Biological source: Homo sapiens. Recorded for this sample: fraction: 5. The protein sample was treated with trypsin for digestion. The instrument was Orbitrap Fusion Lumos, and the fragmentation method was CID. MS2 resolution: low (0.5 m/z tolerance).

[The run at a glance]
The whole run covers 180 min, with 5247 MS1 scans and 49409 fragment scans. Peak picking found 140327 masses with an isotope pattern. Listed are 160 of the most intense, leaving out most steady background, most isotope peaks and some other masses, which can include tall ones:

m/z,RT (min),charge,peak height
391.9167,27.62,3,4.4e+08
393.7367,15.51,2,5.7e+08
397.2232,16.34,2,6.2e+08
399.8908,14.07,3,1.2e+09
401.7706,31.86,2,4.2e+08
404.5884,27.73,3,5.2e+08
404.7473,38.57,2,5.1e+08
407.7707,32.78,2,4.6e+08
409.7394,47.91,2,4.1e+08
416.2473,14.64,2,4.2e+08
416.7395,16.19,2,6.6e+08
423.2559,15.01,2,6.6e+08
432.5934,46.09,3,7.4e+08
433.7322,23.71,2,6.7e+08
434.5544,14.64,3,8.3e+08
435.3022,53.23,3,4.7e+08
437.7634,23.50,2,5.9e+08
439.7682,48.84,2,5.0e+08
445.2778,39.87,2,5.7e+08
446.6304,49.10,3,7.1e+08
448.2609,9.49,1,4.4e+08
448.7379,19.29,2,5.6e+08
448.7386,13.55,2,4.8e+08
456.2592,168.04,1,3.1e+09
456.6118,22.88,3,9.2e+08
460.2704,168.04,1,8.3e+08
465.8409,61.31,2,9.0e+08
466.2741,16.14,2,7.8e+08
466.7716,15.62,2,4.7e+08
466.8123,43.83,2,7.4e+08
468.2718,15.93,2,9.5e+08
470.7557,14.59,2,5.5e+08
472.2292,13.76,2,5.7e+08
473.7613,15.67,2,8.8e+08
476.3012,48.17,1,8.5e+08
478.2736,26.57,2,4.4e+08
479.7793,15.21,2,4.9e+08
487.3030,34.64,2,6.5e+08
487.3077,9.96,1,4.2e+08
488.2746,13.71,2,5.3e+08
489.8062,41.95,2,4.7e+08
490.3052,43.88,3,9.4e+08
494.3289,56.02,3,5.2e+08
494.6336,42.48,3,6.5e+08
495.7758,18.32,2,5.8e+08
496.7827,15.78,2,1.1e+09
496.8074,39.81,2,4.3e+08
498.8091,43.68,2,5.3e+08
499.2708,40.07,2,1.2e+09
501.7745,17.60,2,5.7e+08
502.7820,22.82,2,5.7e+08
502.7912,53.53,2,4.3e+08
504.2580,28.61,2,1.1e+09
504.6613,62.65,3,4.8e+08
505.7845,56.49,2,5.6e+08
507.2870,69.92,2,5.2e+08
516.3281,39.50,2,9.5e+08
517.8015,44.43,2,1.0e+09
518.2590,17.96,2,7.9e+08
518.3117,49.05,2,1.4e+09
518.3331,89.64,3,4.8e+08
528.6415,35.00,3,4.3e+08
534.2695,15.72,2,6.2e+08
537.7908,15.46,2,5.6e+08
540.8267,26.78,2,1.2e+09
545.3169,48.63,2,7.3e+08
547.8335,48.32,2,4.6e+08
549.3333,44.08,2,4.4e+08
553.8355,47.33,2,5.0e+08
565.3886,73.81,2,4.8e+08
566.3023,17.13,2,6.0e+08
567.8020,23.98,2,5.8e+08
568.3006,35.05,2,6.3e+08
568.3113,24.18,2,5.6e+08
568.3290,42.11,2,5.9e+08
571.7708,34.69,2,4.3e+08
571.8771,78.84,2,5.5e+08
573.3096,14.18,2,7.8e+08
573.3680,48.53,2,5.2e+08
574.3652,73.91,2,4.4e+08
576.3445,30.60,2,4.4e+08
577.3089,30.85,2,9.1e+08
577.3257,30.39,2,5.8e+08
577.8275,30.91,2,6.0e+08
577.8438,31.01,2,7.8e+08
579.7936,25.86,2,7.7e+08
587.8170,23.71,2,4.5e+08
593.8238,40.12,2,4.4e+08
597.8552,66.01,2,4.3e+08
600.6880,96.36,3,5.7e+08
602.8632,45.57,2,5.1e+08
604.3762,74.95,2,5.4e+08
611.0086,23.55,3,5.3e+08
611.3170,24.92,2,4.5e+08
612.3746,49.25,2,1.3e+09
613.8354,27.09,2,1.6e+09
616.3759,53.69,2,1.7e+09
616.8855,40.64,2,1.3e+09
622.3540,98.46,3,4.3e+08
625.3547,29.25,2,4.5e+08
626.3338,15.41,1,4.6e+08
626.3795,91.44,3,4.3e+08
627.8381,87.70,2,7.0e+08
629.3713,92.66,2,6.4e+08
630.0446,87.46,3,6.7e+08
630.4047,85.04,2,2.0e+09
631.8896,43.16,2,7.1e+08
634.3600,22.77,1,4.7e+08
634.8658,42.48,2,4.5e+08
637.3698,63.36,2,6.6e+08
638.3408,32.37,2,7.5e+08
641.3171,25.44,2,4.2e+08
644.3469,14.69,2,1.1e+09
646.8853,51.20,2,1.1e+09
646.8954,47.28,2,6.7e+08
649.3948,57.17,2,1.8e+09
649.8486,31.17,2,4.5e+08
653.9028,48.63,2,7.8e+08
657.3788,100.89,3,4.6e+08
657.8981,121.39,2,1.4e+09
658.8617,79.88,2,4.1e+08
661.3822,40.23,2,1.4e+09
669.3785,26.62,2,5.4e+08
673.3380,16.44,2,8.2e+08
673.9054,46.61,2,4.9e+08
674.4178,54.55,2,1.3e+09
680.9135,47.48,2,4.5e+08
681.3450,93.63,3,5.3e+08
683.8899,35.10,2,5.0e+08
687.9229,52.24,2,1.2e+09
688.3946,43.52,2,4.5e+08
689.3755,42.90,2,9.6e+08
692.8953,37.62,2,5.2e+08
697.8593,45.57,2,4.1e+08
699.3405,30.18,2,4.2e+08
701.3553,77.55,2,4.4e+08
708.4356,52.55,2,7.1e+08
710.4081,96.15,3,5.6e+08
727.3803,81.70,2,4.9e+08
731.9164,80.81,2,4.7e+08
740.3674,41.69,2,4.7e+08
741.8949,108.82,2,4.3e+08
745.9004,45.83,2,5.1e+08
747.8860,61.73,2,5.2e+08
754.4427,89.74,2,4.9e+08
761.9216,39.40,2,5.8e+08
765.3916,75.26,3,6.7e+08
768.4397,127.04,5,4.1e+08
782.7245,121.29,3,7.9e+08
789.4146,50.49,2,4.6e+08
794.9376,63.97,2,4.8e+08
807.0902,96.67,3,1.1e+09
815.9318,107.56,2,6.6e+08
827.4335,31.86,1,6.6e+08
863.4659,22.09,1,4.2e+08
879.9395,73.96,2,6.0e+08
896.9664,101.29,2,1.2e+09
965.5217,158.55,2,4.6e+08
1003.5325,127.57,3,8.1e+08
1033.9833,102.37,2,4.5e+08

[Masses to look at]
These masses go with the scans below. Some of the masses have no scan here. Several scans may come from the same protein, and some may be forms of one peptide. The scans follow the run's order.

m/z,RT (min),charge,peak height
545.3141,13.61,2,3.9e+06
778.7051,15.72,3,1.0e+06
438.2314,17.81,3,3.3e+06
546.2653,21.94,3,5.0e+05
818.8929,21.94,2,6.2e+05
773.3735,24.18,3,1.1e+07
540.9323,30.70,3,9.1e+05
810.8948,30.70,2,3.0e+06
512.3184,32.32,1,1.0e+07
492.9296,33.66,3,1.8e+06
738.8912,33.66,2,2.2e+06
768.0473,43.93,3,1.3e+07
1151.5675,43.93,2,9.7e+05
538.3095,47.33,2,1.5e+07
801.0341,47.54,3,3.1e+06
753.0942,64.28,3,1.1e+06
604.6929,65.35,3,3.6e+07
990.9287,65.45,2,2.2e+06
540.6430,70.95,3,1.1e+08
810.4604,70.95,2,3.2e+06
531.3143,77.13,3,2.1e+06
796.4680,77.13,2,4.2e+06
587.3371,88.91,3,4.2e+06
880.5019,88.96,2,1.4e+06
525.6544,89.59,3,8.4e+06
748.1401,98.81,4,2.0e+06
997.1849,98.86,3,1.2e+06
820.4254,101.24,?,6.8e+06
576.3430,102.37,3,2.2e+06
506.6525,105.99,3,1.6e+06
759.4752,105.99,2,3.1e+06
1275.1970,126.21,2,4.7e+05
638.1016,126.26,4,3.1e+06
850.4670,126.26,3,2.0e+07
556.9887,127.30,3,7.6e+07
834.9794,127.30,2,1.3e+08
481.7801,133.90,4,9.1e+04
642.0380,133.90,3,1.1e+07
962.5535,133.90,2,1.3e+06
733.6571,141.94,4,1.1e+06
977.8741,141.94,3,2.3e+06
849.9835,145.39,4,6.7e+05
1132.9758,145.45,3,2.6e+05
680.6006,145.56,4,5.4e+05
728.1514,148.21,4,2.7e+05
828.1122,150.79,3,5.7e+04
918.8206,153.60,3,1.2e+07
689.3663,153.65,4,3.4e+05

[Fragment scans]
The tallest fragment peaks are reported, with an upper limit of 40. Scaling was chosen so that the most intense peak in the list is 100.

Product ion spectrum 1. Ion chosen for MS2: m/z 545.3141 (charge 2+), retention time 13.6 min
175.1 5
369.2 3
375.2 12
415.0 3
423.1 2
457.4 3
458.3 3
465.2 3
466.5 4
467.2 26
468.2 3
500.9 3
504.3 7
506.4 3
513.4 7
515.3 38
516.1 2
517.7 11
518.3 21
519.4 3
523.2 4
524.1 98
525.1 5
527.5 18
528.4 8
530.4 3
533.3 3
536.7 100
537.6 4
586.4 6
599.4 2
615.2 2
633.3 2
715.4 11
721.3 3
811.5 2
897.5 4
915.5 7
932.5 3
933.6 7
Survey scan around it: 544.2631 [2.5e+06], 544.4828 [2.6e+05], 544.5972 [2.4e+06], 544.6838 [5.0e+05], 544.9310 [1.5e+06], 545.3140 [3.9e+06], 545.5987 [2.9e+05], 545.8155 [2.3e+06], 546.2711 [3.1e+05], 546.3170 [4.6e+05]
Fragment annotation: 175.1: y_1+; 375.2: y_3+; 457.4: b_2+; 504.3: y_4+; 536.7: p-H2O++; 586.4: b_3+; 615.2: y_5-H2O+; 633.3: y_5+; 715.4: b_4+; 811.5: b_5-NH3+; 897.5: b_6-H2O+; 915.5: b_6+
Peptide: [TMT6plex]-AREELSR (prob. 99%)

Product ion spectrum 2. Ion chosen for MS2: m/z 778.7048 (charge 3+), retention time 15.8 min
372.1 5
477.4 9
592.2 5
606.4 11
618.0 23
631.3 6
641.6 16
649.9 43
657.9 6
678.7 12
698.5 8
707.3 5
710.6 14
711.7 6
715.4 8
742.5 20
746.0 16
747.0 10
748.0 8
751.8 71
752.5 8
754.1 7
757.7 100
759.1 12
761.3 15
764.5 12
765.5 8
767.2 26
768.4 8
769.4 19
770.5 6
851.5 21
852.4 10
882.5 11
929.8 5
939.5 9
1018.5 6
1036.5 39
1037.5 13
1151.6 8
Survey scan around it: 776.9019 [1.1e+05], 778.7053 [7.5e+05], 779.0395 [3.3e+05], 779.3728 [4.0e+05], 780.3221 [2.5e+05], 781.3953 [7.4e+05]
Fragment annotation: 477.4: y_2+; 592.2: b_9++; 606.4: y_3+; 631.3: b_4+; 649.9: y_10++ or b_10++; 678.7: b_11++ or y_17+++; 698.5: y_11++; 707.3: y_4+; 742.5: b_12++; 764.5: y_5+; 851.5: y_6+; 882.5: b_6+; 929.8: b_16++; 939.5: b_7+; 1036.5: y_8+ or b_8+; 1151.6: y_9+
Peptide: [TMT6plex]-ANSEHNGPM[Oxidation]DGQSGTETK[TMT6plex] (prob. 99%)

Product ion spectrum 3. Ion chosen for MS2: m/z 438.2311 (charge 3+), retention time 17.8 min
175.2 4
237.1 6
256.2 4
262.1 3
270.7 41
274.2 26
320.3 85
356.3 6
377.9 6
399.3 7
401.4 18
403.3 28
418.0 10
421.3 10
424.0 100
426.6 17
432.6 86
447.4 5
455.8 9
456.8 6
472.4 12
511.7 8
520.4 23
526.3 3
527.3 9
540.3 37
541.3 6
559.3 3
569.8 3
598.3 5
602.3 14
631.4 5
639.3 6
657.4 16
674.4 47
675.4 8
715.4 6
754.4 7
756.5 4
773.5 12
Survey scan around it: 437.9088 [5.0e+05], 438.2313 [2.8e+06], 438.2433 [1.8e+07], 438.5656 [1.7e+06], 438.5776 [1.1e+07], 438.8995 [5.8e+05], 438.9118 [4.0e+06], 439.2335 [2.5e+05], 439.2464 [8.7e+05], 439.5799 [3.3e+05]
Fragment annotation: 175.2: y_1+; 262.1: y_2+; 356.3: y_6++; 399.3: y_3+; 432.6: p-H2O+++; 526.3: b_8++; 527.3: y_4+; 569.8: b_9++; 598.3: y_5+; 602.3: b_4+; 715.4: b_5+
Peptide: [TMT6plex]-DAGELAQHSR (prob. 99%)

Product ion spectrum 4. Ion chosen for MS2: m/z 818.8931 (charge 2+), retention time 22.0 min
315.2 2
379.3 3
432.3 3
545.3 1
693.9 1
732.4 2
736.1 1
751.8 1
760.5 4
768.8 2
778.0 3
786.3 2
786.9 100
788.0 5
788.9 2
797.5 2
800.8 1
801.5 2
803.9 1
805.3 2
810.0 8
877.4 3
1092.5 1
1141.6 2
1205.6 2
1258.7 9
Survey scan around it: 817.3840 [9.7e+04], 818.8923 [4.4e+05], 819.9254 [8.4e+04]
Fragment annotation: 379.3: y_3+; 432.3: b_2+; 545.3: b_3+; 760.5: b_5+; 810.0: p-H2O++; 877.4: y_8+; 1205.6: y_11+; 1258.7: b_10+
Peptide: [TMT6plex]-SDISQPASQDGM[Oxidation]R (prob. 90%)

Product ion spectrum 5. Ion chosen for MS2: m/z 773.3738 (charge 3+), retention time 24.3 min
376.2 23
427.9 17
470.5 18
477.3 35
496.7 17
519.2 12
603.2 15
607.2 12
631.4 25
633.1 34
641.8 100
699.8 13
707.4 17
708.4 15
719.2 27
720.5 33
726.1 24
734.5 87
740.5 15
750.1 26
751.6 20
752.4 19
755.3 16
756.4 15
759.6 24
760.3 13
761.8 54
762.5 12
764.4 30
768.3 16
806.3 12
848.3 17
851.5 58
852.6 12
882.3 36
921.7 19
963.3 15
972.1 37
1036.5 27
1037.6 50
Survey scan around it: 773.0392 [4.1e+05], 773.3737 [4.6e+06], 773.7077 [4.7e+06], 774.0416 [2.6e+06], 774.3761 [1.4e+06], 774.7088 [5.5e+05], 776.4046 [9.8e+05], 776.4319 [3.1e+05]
Relative to scan 2, the neutral mass is about 15.99 Da lighter. Shared peaks include scan 2's b_4+, b_6+, y_2+, y_4+, y_5+ and y_6+. Moved by the same mass, divided by the ion's charge: scan 2's b_12++ to 734.5.
Fragment annotation: 376.2: y_1+; 470.5: b_7++; 477.3: y_2+; 519.2: b_8++ or y_8++; 631.4: b_4+; 641.8: y_10++ or b_10++; 707.4: y_4+; 719.2: y_12++; 734.5: b_12++; 764.4: y_5+; 768.3: b_5+; 806.3: b_14++; 851.5: y_6+; 852.6: y_6+ 13C; 882.3: b_6+; 972.1: b_17++; 1036.5: y_8+ or b_8+
Peptide: [TMT6plex]-ANSEHNGPMDGQSGTETK[TMT6plex] (prob. 99%)

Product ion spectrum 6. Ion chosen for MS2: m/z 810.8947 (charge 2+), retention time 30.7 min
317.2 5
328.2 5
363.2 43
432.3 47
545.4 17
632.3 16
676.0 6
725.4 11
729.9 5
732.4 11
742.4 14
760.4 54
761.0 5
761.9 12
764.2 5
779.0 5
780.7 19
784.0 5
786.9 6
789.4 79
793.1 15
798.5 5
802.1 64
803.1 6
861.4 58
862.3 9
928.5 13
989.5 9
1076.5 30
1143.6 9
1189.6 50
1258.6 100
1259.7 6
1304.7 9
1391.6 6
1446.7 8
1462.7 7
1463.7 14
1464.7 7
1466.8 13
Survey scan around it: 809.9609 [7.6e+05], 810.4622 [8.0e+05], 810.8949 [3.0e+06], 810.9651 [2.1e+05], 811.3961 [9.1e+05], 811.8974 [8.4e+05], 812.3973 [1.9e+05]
Relative to scan 4, the neutral mass is about 16.00 Da lighter. Recurring here: scan 4's b_2+, b_3+, b_5+ and b_10+. Shifted by that mass: that scan's y_3+ to 363.2, y_8+ to 861.4, y_11+ to 1189.6.
Fragment annotation: 317.2: b_1+; 363.2: y_3+; 432.3: b_2+; 545.4: b_3+; 632.3: b_4+; 732.4: a_5+; 742.4: b_5-H2O+; 760.4: b_5+; 764.2: y_7+; 802.1: p-H2O++; 861.4: y_8+; 862.3: y_8+ 13C; 928.5: b_7+; 989.5: y_9+; 1076.5: y_10+; 1143.6: b_9+; 1189.6: y_11+; 1258.6: b_10+; 1259.7: b_10+ 13C; 1304.7: y_12+; 1446.7: b_12+
Peptide: [TMT6plex]-SDISQPASQDGMR (prob. 99%)

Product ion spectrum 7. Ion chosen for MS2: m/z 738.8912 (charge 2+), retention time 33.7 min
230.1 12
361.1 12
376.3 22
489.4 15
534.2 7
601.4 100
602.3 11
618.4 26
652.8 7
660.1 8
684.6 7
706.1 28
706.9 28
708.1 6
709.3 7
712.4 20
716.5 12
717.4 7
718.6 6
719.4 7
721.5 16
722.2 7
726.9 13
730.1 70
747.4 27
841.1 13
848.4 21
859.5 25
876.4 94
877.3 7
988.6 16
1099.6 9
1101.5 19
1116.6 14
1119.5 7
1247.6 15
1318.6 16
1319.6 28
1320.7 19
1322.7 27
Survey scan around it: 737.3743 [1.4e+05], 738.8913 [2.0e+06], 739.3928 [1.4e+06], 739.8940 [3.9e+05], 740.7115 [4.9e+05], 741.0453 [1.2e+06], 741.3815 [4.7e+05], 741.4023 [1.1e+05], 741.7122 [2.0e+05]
Fragment annotation: 361.1: b_1+; 376.3: y_1+; 489.4: b_2+; 601.4: y_3+; 602.3: y_3+ 13C; 618.4: b_3+; 712.4: y_4-H2O+; 719.4: a_4+; 730.1: p-H2O++; 747.4: b_4+; 848.4: a_5+; 859.5: y_5+; 876.4: b_5+; 877.3: b_5+ 13C; 988.6: y_6+; 1099.6: y_7-NH3+; 1101.5: b_7+; 1116.6: y_7+
Peptide: [TMT6plex]-MQEEEPQK[TMT6plex] (prob. 99%)

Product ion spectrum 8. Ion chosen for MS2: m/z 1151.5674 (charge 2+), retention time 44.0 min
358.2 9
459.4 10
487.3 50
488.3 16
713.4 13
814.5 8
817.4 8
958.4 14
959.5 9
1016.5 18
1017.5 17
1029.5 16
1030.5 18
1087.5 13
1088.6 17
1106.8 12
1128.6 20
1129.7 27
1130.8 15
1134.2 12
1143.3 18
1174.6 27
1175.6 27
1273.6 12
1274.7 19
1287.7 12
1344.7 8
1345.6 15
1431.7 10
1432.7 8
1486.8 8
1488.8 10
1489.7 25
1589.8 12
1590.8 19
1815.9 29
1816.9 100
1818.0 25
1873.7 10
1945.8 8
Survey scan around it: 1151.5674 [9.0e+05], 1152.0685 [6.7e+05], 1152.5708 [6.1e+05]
Fragment annotation: 358.2: b_2+; 459.4: a_3+; 487.3: b_3+; 488.3: b_3+ 13C; 713.4: b_5+; 814.5: b_6+; 817.4: y_7+; 958.4: b_8+; 959.5: b_8+ 13C; 1016.5: y_9+; 1029.5: b_9+; 1087.5: y_10+; 1128.6: b_10+; 1174.6: y_11+; 1273.6: y_12+; 1344.7: y_13+; 1431.7: y_14+; 1432.7: y_14+ 13C; 1488.8: y_15+; 1589.8: y_16+; 1815.9: y_18+
Peptide: [TMT6plex]-GAEPETGSAVSAAQC[Carbamidomethyl]QVGPTR (prob. 99%)

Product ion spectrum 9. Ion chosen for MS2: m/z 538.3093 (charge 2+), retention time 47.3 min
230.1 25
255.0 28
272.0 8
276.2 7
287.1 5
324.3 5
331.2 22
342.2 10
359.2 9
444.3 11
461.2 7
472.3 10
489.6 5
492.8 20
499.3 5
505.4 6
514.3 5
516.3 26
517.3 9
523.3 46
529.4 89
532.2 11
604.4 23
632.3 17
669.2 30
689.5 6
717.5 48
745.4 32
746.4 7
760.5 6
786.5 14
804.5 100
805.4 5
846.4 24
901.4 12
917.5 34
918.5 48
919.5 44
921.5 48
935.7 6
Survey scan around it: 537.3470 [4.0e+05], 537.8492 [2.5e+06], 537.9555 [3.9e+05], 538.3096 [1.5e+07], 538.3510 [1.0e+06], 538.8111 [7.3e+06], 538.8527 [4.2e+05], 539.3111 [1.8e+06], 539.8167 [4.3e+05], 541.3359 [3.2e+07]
Fragment annotation: 331.2: b_1+; 342.2: y_3-NH3+; 359.2: y_3+; 444.3: b_2+; 472.3: y_4+; 529.4: p-H2O++; 604.4: b_3+; 632.3: y_5+; 689.5: a_4+; 717.5: b_4+; 745.4: y_6+; 746.4: y_6+ 13C; 786.5: b_5-H2O+; 804.5: b_5+; 805.4: b_5+ 13C; 901.4: b_6+
Peptide: [TMT6plex]-TLC[Carbamidomethyl]ISPR (prob. 99%)

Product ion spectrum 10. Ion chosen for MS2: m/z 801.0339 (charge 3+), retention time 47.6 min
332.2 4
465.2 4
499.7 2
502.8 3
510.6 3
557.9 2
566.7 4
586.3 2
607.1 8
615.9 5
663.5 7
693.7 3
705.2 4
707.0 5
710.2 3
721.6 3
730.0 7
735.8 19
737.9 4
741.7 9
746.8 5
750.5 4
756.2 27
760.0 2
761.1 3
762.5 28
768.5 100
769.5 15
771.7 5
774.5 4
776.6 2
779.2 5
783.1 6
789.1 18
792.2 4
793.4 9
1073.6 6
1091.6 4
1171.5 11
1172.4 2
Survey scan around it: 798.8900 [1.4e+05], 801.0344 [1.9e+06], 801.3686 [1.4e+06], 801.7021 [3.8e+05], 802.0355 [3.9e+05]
Fragment annotation: 332.2: b_4-H3PO4++; 465.2: b_6++; 510.6: b_8-H3PO4++; 566.7: b_9-H3PO4++; 586.3: y_10++; 607.1: b_9-H2O++; 663.5: b_4-H3PO4+; 721.6: b_11++; 756.2: b_12-H3PO4++; 768.5: p-H3PO4+++; 793.4: y_7+; 1073.6: y_10-H3PO4+; 1171.5: y_10+; 1172.4: y_10+ 13C
Peptide: [TMT6plex]-RAHS[Phospho]PASTLPNS[Phospho]PGSTFER (prob. 90%)

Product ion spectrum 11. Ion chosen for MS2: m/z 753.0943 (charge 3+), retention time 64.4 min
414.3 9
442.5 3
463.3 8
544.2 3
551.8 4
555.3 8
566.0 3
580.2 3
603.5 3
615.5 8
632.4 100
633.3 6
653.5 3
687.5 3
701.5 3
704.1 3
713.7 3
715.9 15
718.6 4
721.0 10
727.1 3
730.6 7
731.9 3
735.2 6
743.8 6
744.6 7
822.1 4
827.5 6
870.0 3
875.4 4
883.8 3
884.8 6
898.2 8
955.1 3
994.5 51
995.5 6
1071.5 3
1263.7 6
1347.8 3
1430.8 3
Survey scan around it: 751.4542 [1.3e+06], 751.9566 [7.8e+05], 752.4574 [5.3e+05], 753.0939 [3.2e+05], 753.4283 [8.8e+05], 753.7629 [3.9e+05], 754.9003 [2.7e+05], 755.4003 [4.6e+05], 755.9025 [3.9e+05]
Fragment annotation: 414.3: y_6++; 463.3: y_2+; 555.3: y_9++; 566.0: b_10-H2O++; 632.4: y_11++; 715.9: b_13++ or y_13-H2O++; 730.6: y_5+; 822.1: y_15++; 827.5: y_6+; 898.2: b_17++; 994.5: b_8+; 995.5: b_8+ 13C; 1263.7: y_11+; 1430.8: b_13+
Peptide: [TMT6plex]-TVQGPPGQPGPQGPPGISK[TMT6plex] (prob. 90%)

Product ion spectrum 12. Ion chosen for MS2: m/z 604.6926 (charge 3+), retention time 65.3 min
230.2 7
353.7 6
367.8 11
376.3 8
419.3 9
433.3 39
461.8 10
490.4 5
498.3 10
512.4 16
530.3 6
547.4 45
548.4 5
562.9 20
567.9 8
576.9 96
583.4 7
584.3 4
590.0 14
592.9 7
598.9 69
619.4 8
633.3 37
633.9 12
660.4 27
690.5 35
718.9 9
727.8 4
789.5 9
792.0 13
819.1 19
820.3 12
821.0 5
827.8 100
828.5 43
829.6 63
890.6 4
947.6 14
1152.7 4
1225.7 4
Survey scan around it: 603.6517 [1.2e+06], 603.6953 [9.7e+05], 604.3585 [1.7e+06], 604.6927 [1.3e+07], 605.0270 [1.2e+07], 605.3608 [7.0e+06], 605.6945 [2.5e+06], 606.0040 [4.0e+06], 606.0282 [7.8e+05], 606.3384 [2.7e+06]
Fragment annotation: 367.8: b_2++; 376.3: y_1+; 433.3: y_2+; 461.8: b_4++; 512.4: b_5++; 530.3: y_3-NH3+; 547.4: y_3+; 548.4: y_3+ 13C; 567.9: b_6-H2O++; 576.9: b_6++; 598.9: p-H2O+++; 633.3: b_7++; 660.4: y_4+; 690.5: b_8++; 718.9: b_9++; 789.5: y_5+; 890.6: y_6+; 947.6: y_7+; 1152.7: b_6+; 1225.7: y_9+
Peptide: [TMT6plex]-K[TMT6plex]FMGTELNGK[TMT6plex] (prob. 99%)

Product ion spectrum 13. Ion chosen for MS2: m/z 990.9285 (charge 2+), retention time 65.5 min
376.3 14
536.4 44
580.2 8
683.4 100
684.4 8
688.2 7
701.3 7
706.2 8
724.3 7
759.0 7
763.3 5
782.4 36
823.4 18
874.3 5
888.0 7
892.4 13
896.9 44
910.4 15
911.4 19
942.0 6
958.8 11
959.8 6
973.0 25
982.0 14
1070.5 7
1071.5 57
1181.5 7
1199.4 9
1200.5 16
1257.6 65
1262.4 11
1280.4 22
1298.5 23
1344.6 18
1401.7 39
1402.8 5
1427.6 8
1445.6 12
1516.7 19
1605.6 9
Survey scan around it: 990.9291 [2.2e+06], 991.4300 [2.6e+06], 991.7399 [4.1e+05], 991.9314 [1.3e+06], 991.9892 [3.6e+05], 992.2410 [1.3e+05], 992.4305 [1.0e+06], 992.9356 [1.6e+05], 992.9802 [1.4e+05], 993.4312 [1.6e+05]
Fragment annotation: 376.3: y_1+; 536.4: y_2+; 580.2: b_5+; 683.4: y_3+; 684.4: y_3+ 13C; 701.3: y_10++; 706.2: b_7-H2O+; 724.3: b_7+; 759.0: y_11++; 763.3: b_8-H2O+; 782.4: y_4+; 823.4: y_12++; 888.0: y_13-H2O++; 892.4: b_9-H2O+; 896.9: y_13++; 910.4: b_9+; 911.4: y_5+; 982.0: p-H2O++; 1070.5: b_10+; 1071.5: y_6+; 1181.5: b_11-H2O+; 1199.4: b_11+; 1200.5: y_7+; 1257.6: y_8+; 1280.4: b_12-H2O+; 1298.5: b_12+; 1344.6: y_9+; 1401.7: y_10+; 1402.8: y_10+ 13C; 1427.6: b_13-H2O+; 1445.6: b_13+; 1516.7: y_11+; 1605.6: b_14+
Peptide: TSFEDGSGEC[Carbamidomethyl]EVFC[Carbamidomethyl]K[TMT6plex] (prob. 99%)

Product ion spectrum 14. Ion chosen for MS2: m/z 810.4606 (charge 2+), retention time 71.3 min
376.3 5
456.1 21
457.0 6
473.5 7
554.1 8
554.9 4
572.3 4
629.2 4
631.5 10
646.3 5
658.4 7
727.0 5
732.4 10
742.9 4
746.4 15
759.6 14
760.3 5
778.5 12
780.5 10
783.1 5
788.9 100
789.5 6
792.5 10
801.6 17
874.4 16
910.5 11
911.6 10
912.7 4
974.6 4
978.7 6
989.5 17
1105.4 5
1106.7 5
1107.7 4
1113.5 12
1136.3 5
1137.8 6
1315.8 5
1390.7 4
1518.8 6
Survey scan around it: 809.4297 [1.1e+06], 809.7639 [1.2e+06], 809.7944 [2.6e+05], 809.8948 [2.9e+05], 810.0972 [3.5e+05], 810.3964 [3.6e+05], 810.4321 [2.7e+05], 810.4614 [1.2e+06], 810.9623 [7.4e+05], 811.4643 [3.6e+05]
Fragment annotation: 631.5: y_3+; 646.3: b_3+; 746.4: y_4+; 759.6: b_4+; 801.6: p-H2O++; 874.4: b_5+; 974.6: y_6+; 989.5: b_6+
Peptide: [TMT6plex]-WTELDDVK[TMT6plex]R (prob. 98%)

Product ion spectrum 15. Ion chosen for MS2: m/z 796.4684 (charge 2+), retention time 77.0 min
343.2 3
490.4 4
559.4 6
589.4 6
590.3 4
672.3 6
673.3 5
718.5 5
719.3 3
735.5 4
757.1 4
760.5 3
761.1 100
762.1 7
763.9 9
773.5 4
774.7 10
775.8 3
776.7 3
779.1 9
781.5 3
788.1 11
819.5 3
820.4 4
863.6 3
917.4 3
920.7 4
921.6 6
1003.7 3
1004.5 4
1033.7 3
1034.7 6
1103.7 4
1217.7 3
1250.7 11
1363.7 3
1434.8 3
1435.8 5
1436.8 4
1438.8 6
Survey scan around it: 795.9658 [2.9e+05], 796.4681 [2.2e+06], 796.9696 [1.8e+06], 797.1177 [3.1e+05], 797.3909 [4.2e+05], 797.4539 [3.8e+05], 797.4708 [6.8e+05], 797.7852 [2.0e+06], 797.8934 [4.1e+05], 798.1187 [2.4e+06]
Fragment annotation: 343.2: b_1+; 490.4: y_2+; 559.4: b_3+; 589.4: y_3+; 672.3: b_4+; 718.5: y_4+; 773.5: b_5+; 819.5: y_5+; 920.7: y_6+; 1003.7: b_7+; 1033.7: y_7+
Peptide: [TMT6plex]-ISELTTEVNK[TMT6plex] (prob. 99%)

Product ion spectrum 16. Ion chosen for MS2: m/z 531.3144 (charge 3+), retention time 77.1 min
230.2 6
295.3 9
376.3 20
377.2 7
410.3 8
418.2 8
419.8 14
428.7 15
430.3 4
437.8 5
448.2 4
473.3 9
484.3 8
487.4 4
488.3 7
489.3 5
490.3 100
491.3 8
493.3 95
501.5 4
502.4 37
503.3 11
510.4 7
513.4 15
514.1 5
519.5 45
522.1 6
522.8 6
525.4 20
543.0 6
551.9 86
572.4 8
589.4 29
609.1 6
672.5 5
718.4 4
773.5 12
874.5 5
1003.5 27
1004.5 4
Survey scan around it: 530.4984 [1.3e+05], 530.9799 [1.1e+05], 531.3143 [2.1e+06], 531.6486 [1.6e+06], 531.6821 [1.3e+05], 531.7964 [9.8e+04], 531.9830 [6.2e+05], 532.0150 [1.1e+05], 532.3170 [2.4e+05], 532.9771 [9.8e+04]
The same neutral mass as scan 15, in a different charge state and at about the same time. The peaks in common include that scan's b_4+, b_5+, b_7+, y_2+, y_3+ and y_4+.
Fragment annotation: 295.3: y_3++; 376.3: y_1+; 377.2: y_1+ 13C; 410.3: y_5++; 428.7: b_6-H2O++; 430.3: b_2+; 437.8: b_6++; 473.3: y_2-NH3+; 490.3: y_2+; 491.3: y_2+ 13C; 493.3: b_7-H2O++; 502.4: b_7++; 525.4: p-H2O+++; 543.0: b_8-H2O++; 551.9: b_8++; 572.4: y_3-NH3+; 589.4: y_3+; 609.1: b_9++; 672.5: b_4+; 718.4: y_4+; 773.5: b_5+; 874.5: b_6+; 1003.5: b_7+; 1004.5: b_7+ 13C
Peptide: [TMT6plex]-ISELTTEVNK[TMT6plex] (prob. 99%)

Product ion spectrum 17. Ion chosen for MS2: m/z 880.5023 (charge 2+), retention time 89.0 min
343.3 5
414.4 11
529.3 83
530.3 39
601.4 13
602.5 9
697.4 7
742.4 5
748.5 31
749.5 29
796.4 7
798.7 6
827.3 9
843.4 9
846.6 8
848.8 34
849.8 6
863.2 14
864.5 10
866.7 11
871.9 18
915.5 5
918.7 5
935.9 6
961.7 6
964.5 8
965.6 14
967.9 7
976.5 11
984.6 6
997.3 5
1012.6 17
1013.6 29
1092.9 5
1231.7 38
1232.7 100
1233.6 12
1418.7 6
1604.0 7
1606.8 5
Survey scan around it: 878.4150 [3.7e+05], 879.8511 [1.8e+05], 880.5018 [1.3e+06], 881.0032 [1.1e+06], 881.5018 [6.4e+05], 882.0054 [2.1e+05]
Fragment annotation: 343.3: b_1+; 414.4: b_2+; 529.3: b_3+; 530.3: b_3+ 13C; 601.4: y_4+; 697.4: b_5+; 748.5: y_5+; 796.4: b_6+; 964.5: y_7+; 984.6: a_8+; 1012.6: b_8+; 1231.7: y_10+
Peptide: [TMT6plex]-LADPAVTDFPAGK[TMT6plex] (prob. 99%)

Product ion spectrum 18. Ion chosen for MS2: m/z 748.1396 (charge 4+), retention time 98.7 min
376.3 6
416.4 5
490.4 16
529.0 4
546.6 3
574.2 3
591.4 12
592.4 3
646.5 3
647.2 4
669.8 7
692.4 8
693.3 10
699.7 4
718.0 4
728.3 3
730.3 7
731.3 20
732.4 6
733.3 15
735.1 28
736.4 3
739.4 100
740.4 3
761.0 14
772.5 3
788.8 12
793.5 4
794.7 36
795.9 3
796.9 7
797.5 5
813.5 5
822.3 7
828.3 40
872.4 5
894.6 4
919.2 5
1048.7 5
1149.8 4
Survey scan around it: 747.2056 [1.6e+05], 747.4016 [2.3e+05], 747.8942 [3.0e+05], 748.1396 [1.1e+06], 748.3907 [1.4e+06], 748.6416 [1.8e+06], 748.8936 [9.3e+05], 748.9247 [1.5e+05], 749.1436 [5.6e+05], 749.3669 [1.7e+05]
Fragment annotation: 376.3: y_1+; 416.4: b_3++; 490.4: y_2+; 591.4: y_3+; 592.4: y_3+ 13C; 692.4: y_4+; 739.4: b_8++; 793.5: y_5+; 813.5: b_3-H2O+; 828.3: y_13-H2O++ or y_13-NH3++; 894.6: y_6+; 919.2: b_11++; 1048.7: b_14++; 1149.8: b_16++
Peptide: [TMT6plex]-EK[TMT6plex]DPEIFC[Carbamidomethyl]DPFTSATTTTNK[TMT6plex] (prob. 99%)

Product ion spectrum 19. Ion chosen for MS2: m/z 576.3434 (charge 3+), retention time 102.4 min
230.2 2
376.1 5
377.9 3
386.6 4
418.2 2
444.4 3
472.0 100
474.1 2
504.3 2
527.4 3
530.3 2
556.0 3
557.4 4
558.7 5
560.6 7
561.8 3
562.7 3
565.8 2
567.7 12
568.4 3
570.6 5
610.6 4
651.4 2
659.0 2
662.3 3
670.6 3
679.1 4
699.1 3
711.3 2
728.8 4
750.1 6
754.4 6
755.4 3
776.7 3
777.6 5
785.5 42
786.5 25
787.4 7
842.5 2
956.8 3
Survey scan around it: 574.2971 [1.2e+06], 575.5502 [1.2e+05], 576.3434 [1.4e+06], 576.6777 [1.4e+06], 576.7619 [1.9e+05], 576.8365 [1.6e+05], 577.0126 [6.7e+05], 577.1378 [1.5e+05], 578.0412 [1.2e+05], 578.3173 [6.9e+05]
Fragment annotation: 444.4: b_2+; 472.0: y_8++; 557.4: b_3+; 670.6: b_4+; 679.1: b_10++; 699.1: y_12++; 785.5: b_5+; 786.5: b_5+ 13C; 842.5: b_6+; 956.8: b_7+
Peptide: [TMT6plex]-TLLLDGNPFRVPR (prob. 99%)

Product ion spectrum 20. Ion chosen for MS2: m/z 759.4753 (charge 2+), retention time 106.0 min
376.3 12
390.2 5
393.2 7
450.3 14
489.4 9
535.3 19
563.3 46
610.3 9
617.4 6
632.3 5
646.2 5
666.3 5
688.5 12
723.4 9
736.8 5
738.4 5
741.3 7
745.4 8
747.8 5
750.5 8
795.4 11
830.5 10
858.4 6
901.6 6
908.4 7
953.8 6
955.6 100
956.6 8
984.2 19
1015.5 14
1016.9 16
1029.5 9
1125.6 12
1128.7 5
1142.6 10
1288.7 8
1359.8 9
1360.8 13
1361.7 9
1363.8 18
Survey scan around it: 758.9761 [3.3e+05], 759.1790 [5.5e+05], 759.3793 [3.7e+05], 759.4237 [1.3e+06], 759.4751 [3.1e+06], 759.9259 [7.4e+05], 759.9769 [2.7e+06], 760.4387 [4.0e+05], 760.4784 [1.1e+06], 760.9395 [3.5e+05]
Fragment annotation: 376.3: y_1+; 393.2: b_1+; 450.3: b_2+; 489.4: y_2+; 535.3: a_3+; 563.3: b_3+; 617.4: y_3+; 632.3: a_4+; 688.5: y_4+; 750.5: p-H2O++; 830.5: b_6+; 901.6: b_7+; 955.6: y_7+; 956.6: y_7+ 13C; 1029.5: b_8+; 1125.6: y_9+ or b_9-NH3+; 1142.6: b_9+
Peptide: [TMT6plex]-YGLPGLAQLK[TMT6plex] (prob. 99%)

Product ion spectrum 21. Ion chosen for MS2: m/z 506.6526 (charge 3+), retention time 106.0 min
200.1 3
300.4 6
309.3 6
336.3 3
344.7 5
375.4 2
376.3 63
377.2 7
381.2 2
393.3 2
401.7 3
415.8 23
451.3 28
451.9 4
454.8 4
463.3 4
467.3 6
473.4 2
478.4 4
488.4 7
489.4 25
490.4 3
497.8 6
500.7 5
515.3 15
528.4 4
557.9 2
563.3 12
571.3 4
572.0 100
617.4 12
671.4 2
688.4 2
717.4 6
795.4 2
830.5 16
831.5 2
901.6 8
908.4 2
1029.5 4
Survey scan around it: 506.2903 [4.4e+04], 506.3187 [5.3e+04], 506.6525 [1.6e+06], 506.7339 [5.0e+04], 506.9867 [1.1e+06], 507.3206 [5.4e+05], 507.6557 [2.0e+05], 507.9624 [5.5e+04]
The same neutral mass as scan 20, in a different charge state and at about the same time. Recurring here: that scan's b_1+, b_6+, b_7+, b_8+, y_1+, y_2+, y_3+ and y_4+.
Fragment annotation: 309.3: y_3++; 344.7: y_4++; 376.3: y_1+; 377.2: y_1+ 13C; 393.3: b_1+; 415.8: b_6++; 451.3: b_7++; 478.4: y_7++; 489.4: y_2+; 490.4: y_2+ 13C; 515.3: b_8++; 563.3: b_3+ or y_9++; 572.0: b_9++; 617.4: y_3+; 688.4: y_4+; 717.4: b_5+; 830.5: b_6+; 831.5: b_6+ 13C; 901.6: b_7+; 1029.5: b_8+
Peptide: [TMT6plex]-YGLPGLAQLK[TMT6plex] (prob. 99%)

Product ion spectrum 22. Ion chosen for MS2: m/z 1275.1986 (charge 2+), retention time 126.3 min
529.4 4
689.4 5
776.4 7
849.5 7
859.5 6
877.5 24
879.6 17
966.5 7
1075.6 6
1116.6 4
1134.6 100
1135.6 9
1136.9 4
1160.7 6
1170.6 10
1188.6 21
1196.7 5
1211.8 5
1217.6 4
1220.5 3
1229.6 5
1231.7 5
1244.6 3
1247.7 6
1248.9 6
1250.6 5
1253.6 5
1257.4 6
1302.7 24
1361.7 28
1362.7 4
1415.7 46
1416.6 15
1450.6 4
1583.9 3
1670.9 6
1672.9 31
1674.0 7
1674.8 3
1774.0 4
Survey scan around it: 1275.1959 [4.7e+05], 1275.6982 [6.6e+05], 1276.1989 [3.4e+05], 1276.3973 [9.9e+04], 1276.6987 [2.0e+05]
Fragment annotation: 529.4: b_3+; 689.4: b_4+; 776.4: b_5+; 849.5: a_6+; 859.5: b_6-H2O+; 877.5: b_6+; 879.6: y_5+; 966.5: y_6+; 1075.6: b_8+; 1116.6: y_8-H2O+; 1134.6: y_8+; 1135.6: y_8+ 13C; 1170.6: b_9-H2O+; 1188.6: b_9+; 1247.7: y_9+; 1302.7: b_10+; 1361.7: y_10+; 1362.7: y_10+ 13C; 1415.7: b_11+; 1416.6: b_11+ 13C; 1583.9: b_13+; 1670.9: b_14+; 1672.9: y_13+; 1674.0: y_13+ 13C; 1774.0: y_14+
Peptide: [TMT6plex]-SVLC[Carbamidomethyl]STPTINIPASPFMQK[TMT6plex] (prob. 99%)

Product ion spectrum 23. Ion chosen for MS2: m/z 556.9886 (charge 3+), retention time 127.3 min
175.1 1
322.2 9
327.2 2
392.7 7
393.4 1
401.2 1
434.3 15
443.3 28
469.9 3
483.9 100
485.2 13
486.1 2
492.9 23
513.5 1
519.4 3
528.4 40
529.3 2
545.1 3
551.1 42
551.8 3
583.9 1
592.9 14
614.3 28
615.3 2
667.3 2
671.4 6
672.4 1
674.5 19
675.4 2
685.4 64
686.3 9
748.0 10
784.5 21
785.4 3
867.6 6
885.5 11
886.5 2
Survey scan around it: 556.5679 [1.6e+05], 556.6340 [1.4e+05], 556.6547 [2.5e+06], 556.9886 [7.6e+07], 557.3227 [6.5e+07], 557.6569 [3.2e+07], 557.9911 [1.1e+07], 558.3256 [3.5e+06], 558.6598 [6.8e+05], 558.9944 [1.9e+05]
Fragment annotation: 322.2: y_2+; 434.3: b_7-H2O++ or y_7-H2O++; 443.3: y_7++ or b_7++; 483.9: b_8-H2O++; 485.2: y_3+; 486.1: y_3+ 13C; 492.9: b_8++; 528.4: y_9++ or b_9++; 551.1: p-H2O+++; 592.9: b_10++; 614.3: y_4+; 615.3: y_4+ 13C; 671.4: b_5+; 672.4: b_5+ 13C; 674.5: b_11++; 685.4: y_5+; 686.3: y_5+ 13C; 748.0: b_12++; 784.5: y_6+ or b_6+; 867.6: b_7-H2O+; 885.5: b_7+ or y_7+
Peptide: [TMT6plex]-VALTGLTVAEYFR (prob. 99%)

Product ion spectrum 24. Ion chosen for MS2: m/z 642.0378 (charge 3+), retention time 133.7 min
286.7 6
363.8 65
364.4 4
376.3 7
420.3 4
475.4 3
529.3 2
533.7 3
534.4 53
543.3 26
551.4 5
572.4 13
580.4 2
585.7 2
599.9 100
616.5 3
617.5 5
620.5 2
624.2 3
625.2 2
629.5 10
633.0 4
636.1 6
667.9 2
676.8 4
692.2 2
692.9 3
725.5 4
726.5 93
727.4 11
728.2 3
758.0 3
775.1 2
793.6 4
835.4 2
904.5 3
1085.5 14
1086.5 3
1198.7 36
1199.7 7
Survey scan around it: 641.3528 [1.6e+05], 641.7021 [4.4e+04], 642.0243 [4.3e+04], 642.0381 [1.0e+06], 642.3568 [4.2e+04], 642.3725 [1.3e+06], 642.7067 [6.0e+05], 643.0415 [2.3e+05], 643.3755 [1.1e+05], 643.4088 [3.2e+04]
Fragment annotation: 286.7: y_3++; 363.8: y_5++; 376.3: y_1+; 420.3: y_6++; 475.4: y_2+; 534.4: b_7-H2O++; 543.3: b_7++; 572.4: y_3+; 599.9: b_8++; 629.5: y_4+; 636.1: p-H2O+++; 667.9: b_10-H2O++; 676.8: b_10++; 725.5: b_11++; 726.5: y_5+; 727.4: y_5+ 13C; 835.4: b_5+; 904.5: b_6-H2O+; 1085.5: b_7+; 1086.5: b_7+ 13C; 1198.7: b_8+; 1199.7: b_8+ 13C
Peptide: [TMT6plex]-FDFPVSYLPGPVK[TMT6plex] (prob. 99%)

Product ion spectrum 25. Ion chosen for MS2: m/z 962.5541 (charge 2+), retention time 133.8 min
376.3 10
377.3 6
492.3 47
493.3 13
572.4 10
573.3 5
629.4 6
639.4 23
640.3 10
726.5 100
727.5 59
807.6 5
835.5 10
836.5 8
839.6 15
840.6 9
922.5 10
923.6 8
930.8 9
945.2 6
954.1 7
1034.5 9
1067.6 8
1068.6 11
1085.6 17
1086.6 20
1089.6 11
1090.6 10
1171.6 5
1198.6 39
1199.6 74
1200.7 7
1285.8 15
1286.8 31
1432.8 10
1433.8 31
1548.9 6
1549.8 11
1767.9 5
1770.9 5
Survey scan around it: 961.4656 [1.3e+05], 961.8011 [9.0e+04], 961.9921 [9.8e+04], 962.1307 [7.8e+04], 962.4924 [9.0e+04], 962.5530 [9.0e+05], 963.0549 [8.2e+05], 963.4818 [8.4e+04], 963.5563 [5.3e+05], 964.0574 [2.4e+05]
Same neutral mass as scan 24, at another charge and at about the same time. Shared peaks include scan 24's b_5+, b_7+, b_8+, y_1+, y_3+, y_4+ and y_5+.
Fragment annotation: 376.3: y_1+; 492.3: b_2+; 493.3: b_2+ 13C; 572.4: y_3+; 573.3: y_3+ 13C; 629.4: y_4+; 639.4: b_3+; 640.3: b_3+ 13C; 726.5: y_5+; 727.5: y_5+ 13C; 807.6: a_5+; 835.5: b_5+; 839.6: y_6+; 840.6: y_6+ 13C; 922.5: b_6+; 1067.6: b_7-H2O+; 1068.6: b_7-NH3+; 1085.6: b_7+; 1089.6: y_8+; 1171.6: y_9-NH3+; 1198.6: b_8+; 1285.8: y_10+; 1432.8: y_11+; 1548.9: b_12+
Peptide: [TMT6plex]-FDFPVSYLPGPVK[TMT6plex] (prob. 99%)

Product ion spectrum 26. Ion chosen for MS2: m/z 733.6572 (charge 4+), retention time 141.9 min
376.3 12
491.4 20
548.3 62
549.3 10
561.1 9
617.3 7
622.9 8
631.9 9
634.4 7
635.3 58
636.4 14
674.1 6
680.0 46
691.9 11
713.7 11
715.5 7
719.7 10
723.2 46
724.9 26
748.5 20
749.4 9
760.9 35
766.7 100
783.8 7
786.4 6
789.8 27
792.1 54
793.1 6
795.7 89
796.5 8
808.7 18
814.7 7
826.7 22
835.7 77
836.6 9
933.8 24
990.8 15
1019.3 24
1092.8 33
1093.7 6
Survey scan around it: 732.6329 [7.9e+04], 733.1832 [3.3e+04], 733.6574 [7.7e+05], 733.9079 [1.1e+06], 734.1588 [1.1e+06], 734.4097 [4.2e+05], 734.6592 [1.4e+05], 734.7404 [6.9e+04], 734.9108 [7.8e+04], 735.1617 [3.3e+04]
Fragment annotation: 376.3: y_1+; 491.4: y_2+; 548.3: y_3+; 549.3: y_3+ 13C; 561.1: b_6++; 617.3: y_4-H2O+; 622.9: y_10-H2O++; 631.9: y_10++; 634.4: b_7++; 635.3: y_4+; 636.4: y_4+ 13C; 691.9: b_8++; 748.5: y_5+; 749.4: y_5+ 13C; 792.1: b_10++; 826.7: b_11-H2O++; 835.7: b_11++; 933.8: b_13++; 990.8: b_14++; 1019.3: b_15++; 1092.8: b_16++
Peptide: [TMT6plex]-AK[TMT6plex]YDAIFDSLSPVNGFLSGDK[TMT6plex] (prob. 99%)

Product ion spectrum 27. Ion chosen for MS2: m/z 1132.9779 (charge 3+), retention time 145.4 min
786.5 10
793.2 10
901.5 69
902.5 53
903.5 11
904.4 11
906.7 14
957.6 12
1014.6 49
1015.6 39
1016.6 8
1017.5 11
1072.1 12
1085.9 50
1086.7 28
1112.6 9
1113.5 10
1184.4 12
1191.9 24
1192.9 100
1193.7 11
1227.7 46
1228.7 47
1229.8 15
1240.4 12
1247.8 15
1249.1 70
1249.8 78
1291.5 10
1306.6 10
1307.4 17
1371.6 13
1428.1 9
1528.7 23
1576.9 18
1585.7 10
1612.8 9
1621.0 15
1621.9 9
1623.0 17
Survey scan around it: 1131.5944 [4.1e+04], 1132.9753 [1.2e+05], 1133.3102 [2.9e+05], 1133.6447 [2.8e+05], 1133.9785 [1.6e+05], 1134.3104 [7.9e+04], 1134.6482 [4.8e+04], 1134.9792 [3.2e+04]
Fragment annotation: 786.5: b_5+; 793.2: y_13++; 901.5: b_6+; 906.7: y_15++; 1014.6: b_7+; 1015.6: b_7+ 13C; 1017.5: y_10+; 1085.9: b_15++; 1112.6: y_11-H2O+; 1113.5: y_11-NH3+; 1227.7: y_12+; 1249.1: y_21++; 1306.6: y_22++
Peptide: [TMT6plex]-ISNIEDLPPLYTLNK[TMT6plex]PLLSGISNAEAR (prob. 90%)

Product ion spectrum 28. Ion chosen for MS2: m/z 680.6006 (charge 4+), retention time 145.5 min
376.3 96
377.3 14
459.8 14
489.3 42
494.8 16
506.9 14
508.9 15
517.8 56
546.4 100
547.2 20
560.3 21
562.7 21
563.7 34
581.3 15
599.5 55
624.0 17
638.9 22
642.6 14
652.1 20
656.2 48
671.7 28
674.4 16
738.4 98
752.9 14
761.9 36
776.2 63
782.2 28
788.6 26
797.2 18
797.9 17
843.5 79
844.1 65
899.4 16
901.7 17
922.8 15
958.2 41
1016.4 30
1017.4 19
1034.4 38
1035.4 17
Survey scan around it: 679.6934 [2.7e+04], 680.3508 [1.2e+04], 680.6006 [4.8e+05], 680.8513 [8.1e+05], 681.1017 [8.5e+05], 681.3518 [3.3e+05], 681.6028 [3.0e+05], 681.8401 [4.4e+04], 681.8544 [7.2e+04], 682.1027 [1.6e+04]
Fragment annotation: 376.3: y_1+; 377.3: y_1+ 13C; 489.3: y_2+; 546.4: y_3+; 547.2: y_3+ 13C; 599.5: y_9++; 674.4: y_4+; 752.9: b_11-H2O++; 761.9: b_11++; 788.6: b_12-H2O++; 797.2: b_13-H3PO4++ or b_12++; 843.5: y_13++; 901.7: b_14-H2O++; 922.8: y_15++; 958.2: b_15-H2O++; 1016.4: b_7-H2O+; 1017.4: b_7-H2O+ 13C; 1034.4: b_7+; 1035.4: b_7+ 13C
Peptide: [TMT6plex]-AS[Phospho]TFC[Carbamidomethyl]GTPDYIAPEILQGLK[TMT6plex] (prob. 55%); else [TMT6plex]-AST[Phospho]FC[Carbamidomethyl]GTPDYIAPEILQGLK[TMT6plex] (prob. 25%); else [TMT6plex]-ASTFC[Carbamidomethyl]GT[Phospho]PDYIAPEILQGLK[TMT6plex] (prob. 10%)
Same sequence; the site is what is uncertain.

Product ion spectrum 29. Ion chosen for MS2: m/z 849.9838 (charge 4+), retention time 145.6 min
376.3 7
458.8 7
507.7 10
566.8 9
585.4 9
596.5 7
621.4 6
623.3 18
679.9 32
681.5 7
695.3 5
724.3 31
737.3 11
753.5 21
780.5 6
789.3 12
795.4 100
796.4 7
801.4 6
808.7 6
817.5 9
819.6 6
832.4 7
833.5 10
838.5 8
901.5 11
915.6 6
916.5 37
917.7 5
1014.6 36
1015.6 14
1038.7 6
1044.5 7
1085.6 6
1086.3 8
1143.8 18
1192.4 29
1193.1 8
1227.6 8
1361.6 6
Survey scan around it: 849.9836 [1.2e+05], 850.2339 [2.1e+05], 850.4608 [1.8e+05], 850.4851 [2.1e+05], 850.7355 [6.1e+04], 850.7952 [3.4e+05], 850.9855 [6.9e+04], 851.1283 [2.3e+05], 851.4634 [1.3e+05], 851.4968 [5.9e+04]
The same neutral mass as scan 27, in a different charge state and at about the same time. Recurring here: that scan's b_6+, b_7+, b_15++ and y_12+.
Fragment annotation: 789.3: y_20-H2O+++; 795.4: y_20+++; 817.5: y_8+; 901.5: b_6+; 1014.6: b_7+; 1015.6: b_7+ 13C; 1038.7: y_17++; 1085.6: b_15++; 1143.8: y_19++; 1192.4: y_20++; 1227.6: y_12+
Peptide: [TMT6plex]-ISNIEDLPPLYTLNK[TMT6plex]PLLSGISNAEAR (prob. 90%)

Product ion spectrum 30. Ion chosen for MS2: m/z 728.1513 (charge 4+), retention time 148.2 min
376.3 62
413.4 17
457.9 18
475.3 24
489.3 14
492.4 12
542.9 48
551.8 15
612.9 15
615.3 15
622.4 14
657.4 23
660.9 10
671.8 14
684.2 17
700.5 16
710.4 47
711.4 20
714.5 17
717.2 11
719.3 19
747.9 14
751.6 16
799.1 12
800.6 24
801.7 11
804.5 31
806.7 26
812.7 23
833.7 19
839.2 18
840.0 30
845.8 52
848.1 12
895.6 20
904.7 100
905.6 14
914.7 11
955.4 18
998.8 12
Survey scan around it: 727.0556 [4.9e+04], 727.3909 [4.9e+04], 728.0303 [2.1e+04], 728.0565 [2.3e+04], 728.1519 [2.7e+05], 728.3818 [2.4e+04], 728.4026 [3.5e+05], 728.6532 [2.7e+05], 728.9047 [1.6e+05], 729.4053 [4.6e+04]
Fragment annotation: 376.3: y_1+; 475.3: y_2+; 622.4: y_3+; 751.6: y_4+; 904.7: y_13++; 914.7: b_8+; 955.4: y_14++; 998.8: y_15++
Peptide: [TMT6plex]-GIASLTAASTPLNPLSFQC[Carbamidomethyl]EFVK[TMT6plex] (prob. 90%)

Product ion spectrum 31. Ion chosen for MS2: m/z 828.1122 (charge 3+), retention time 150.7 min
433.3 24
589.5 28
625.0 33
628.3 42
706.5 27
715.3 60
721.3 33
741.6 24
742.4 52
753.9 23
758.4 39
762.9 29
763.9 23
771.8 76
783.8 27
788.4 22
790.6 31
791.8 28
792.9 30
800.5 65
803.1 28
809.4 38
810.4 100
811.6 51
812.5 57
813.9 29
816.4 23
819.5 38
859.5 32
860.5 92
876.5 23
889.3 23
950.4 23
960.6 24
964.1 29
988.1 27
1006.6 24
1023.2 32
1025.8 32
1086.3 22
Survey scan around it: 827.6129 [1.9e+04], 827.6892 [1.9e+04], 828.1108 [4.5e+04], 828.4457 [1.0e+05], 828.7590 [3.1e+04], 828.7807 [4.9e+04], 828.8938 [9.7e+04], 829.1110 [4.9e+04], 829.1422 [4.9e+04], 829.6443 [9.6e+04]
Fragment annotation: 433.3: y_2+; 589.5: b_8++; 625.0: b_9++; 706.5: b_4+; 758.4: y_5+; 812.5: b_12++; 859.5: y_6+; 889.3: y_14++; 950.4: b_6+; 988.1: y_16-H2O++; 1006.6: y_7+; 1025.8: b_16++
Peptide: [TMT6plex]-FLSQ[Deamidated]PFQVAEVFTGHMGK[TMT6plex] (prob. 65%); else other (prob. 35%)

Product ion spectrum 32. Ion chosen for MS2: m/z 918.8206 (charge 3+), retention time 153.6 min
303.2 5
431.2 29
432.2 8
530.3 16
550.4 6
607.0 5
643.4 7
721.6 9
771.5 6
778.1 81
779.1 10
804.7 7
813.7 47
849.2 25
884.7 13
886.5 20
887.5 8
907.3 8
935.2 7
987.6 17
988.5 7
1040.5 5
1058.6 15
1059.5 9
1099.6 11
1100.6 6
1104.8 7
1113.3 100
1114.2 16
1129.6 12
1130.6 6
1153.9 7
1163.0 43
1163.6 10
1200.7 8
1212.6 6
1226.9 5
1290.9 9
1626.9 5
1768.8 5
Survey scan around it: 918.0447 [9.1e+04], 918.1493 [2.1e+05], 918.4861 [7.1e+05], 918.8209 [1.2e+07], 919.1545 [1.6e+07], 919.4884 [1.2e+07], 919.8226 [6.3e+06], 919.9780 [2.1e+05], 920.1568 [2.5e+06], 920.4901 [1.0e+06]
Fragment annotation: 303.2: y_2+; 431.2: y_3+; 432.2: y_3+ 13C; 530.3: y_4+; 550.4: b_8++; 607.0: b_9++; 643.4: y_5+; 721.6: b_11++; 771.5: y_6+; 778.1: b_12++; 813.7: b_13++; 849.2: b_14++; 884.7: b_15++; 886.5: y_7+ or b_6+; 987.6: y_8+; 988.5: y_8+ 13C; 1058.6: y_9+; 1059.5: y_9+ 13C; 1099.6: b_8+; 1100.6: b_8+ 13C; 1113.3: b_19++; 1129.6: y_10+; 1130.6: y_10+ 13C; 1153.9: b_20-H2O++; 1163.0: b_20++; 1200.7: y_11+; 1212.6: b_9+; 1226.9: b_21++; 1290.9: b_22++
Peptide: [TMT6plex]-LEEGEVNVLDNLAAATDQLVQQR (prob. 99%)

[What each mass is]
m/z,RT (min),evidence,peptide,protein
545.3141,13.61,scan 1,[TMT6plex]-AREELSR,EPS15
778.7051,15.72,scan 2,[TMT6plex]-ANSEHNGPM[Oxidation]DGQSGTETK[TMT6plex],HSPA4L
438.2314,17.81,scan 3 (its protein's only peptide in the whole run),[TMT6plex]-DAGELAQHSR,ZNF581 (rests on one peptide)
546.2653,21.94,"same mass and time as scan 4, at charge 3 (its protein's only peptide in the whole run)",[TMT6plex]-SDISQPASQDGM[Oxidation]R,FNBP4 (rests on one peptide)
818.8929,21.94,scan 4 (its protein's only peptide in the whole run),[TMT6plex]-SDISQPASQDGM[Oxidation]R,FNBP4 (rests on one peptide)
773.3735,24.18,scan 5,[TMT6plex]-ANSEHNGPMDGQSGTETK[TMT6plex],HSPA4L
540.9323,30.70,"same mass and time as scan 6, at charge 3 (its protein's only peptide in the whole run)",[TMT6plex]-SDISQPASQDGMR,FNBP4 (rests on one peptide)
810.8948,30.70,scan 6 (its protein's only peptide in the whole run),[TMT6plex]-SDISQPASQDGMR,FNBP4 (rests on one peptide)
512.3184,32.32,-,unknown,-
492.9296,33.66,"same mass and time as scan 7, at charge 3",[TMT6plex]-MQEEEPQK[TMT6plex],ITSN2
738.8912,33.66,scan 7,[TMT6plex]-MQEEEPQK[TMT6plex],ITSN2
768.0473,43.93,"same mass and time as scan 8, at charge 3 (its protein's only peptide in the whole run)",[TMT6plex]-GAEPETGSAVSAAQC[Carbamidomethyl]QVGPTR,EIF2B4 (rests on one peptide)
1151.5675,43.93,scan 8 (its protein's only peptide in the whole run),[TMT6plex]-GAEPETGSAVSAAQC[Carbamidomethyl]QVGPTR,EIF2B4 (rests on one peptide)
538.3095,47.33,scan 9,[TMT6plex]-TLC[Carbamidomethyl]ISPR,EXOSC7
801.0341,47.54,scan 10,[TMT6plex]-RAHS[Phospho]PASTLPNS[Phospho]PGSTFER,COL17A1
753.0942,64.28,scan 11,[TMT6plex]-TVQGPPGQPGPQGPPGISK[TMT6plex],COL17A1
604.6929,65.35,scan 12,[TMT6plex]-K[TMT6plex]FMGTELNGK[TMT6plex],PHGDH
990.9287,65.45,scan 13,TSFEDGSGEC[Carbamidomethyl]EVFC[Carbamidomethyl]K[TMT6plex],HSPA4L
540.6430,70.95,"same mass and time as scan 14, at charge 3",[TMT6plex]-WTELDDVK[TMT6plex]R,COL17A1
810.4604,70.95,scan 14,[TMT6plex]-WTELDDVK[TMT6plex]R,COL17A1
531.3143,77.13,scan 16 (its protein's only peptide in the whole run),[TMT6plex]-ISELTTEVNK[TMT6plex],IFT74 (rests on one peptide)
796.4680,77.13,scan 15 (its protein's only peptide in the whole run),[TMT6plex]-ISELTTEVNK[TMT6plex],IFT74 (rests on one peptide)
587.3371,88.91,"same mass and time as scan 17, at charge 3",[TMT6plex]-LADPAVTDFPAGK[TMT6plex],ZNF346
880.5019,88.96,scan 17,[TMT6plex]-LADPAVTDFPAGK[TMT6plex],ZNF346
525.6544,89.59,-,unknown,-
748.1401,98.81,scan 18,[TMT6plex]-EK[TMT6plex]DPEIFC[Carbamidomethyl]DPFTSATTTTNK[TMT6plex],EPS15
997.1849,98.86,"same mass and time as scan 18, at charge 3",[TMT6plex]-EK[TMT6plex]DPEIFC[Carbamidomethyl]DPFTSATTTTNK[TMT6plex],EPS15
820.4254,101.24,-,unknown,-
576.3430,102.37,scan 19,[TMT6plex]-TLLLDGNPFRVPR,LRRC40
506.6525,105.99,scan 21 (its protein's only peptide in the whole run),[TMT6plex]-YGLPGLAQLK[TMT6plex],ENDOG (rests on one peptide)
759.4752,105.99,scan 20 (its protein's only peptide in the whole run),[TMT6plex]-YGLPGLAQLK[TMT6plex],ENDOG (rests on one peptide)
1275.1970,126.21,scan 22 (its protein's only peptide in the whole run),[TMT6plex]-SVLC[Carbamidomethyl]STPTINIPASPFMQK[TMT6plex],PBK (rests on one peptide)
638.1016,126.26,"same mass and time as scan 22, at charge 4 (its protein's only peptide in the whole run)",[TMT6plex]-SVLC[Carbamidomethyl]STPTINIPASPFMQK[TMT6plex],PBK (rests on one peptide)
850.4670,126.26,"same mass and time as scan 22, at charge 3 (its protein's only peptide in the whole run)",[TMT6plex]-SVLC[Carbamidomethyl]STPTINIPASPFMQK[TMT6plex],PBK (rests on one peptide)
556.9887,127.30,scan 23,[TMT6plex]-VALTGLTVAEYFR,ATP5F1B
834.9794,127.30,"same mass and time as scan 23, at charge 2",[TMT6plex]-VALTGLTVAEYFR,ATP5F1B
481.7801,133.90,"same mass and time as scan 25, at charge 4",[TMT6plex]-FDFPVSYLPGPVK[TMT6plex],SMPD4
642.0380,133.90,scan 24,[TMT6plex]-FDFPVSYLPGPVK[TMT6plex],SMPD4
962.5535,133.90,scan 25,[TMT6plex]-FDFPVSYLPGPVK[TMT6plex],SMPD4
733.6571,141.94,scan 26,[TMT6plex]-AK[TMT6plex]YDAIFDSLSPVNGFLSGDK[TMT6plex],EPS15
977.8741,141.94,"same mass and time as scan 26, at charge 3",[TMT6plex]-AK[TMT6plex]YDAIFDSLSPVNGFLSGDK[TMT6plex],EPS15
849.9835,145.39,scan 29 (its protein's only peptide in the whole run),[TMT6plex]-ISNIEDLPPLYTLNK[TMT6plex]PLLSGISNAEAR,ADARB1 (rests on one peptide)
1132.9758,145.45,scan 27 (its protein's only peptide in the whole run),[TMT6plex]-ISNIEDLPPLYTLNK[TMT6plex]PLLSGISNAEAR,ADARB1 (rests on one peptide)
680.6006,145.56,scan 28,[TMT6plex]-AS[Phospho]TFC[Carbamidomethyl]GTPDYIAPEILQGLK[TMT6plex] (site uncertain),PRKCD
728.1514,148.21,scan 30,[TMT6plex]-GIASLTAASTPLNPLSFQC[Carbamidomethyl]EFVK[TMT6plex],INTS7
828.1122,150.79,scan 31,[TMT6plex]-FLSQ[Deamidated]PFQVAEVFTGHMGK[TMT6plex] (uncertain),"ATP5F1B, if the peptide is right"
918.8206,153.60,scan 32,[TMT6plex]-LEEGEVNVLDNLAAATDQLVQQR,TRIM22
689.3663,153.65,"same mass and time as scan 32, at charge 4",[TMT6plex]-LEEGEVNVLDNLAAATDQLVQQR,TRIM22

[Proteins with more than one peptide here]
- Scans 1, 18 and 26: 3 peptides of Epidermal growth factor receptor substrate 15 (EPS15, P42566). These scans cover residues 130-150, 450-456 and 817-836 of its 896 residues.
- Scans 2, 5 and 13: 2 peptides of Heat shock 70 kDa protein 4L (HSPA4L, O95757). These scans cover residues 408-422 and 802-819 of its 839 residues.
- Scans 10, 11 and 14: 3 peptides of Collagen alpha-1(XVII) chain (COL17A1, Q9UMD9). These scans cover residues 82-100, 155-163 and 1396-1414 of its 1497 residues.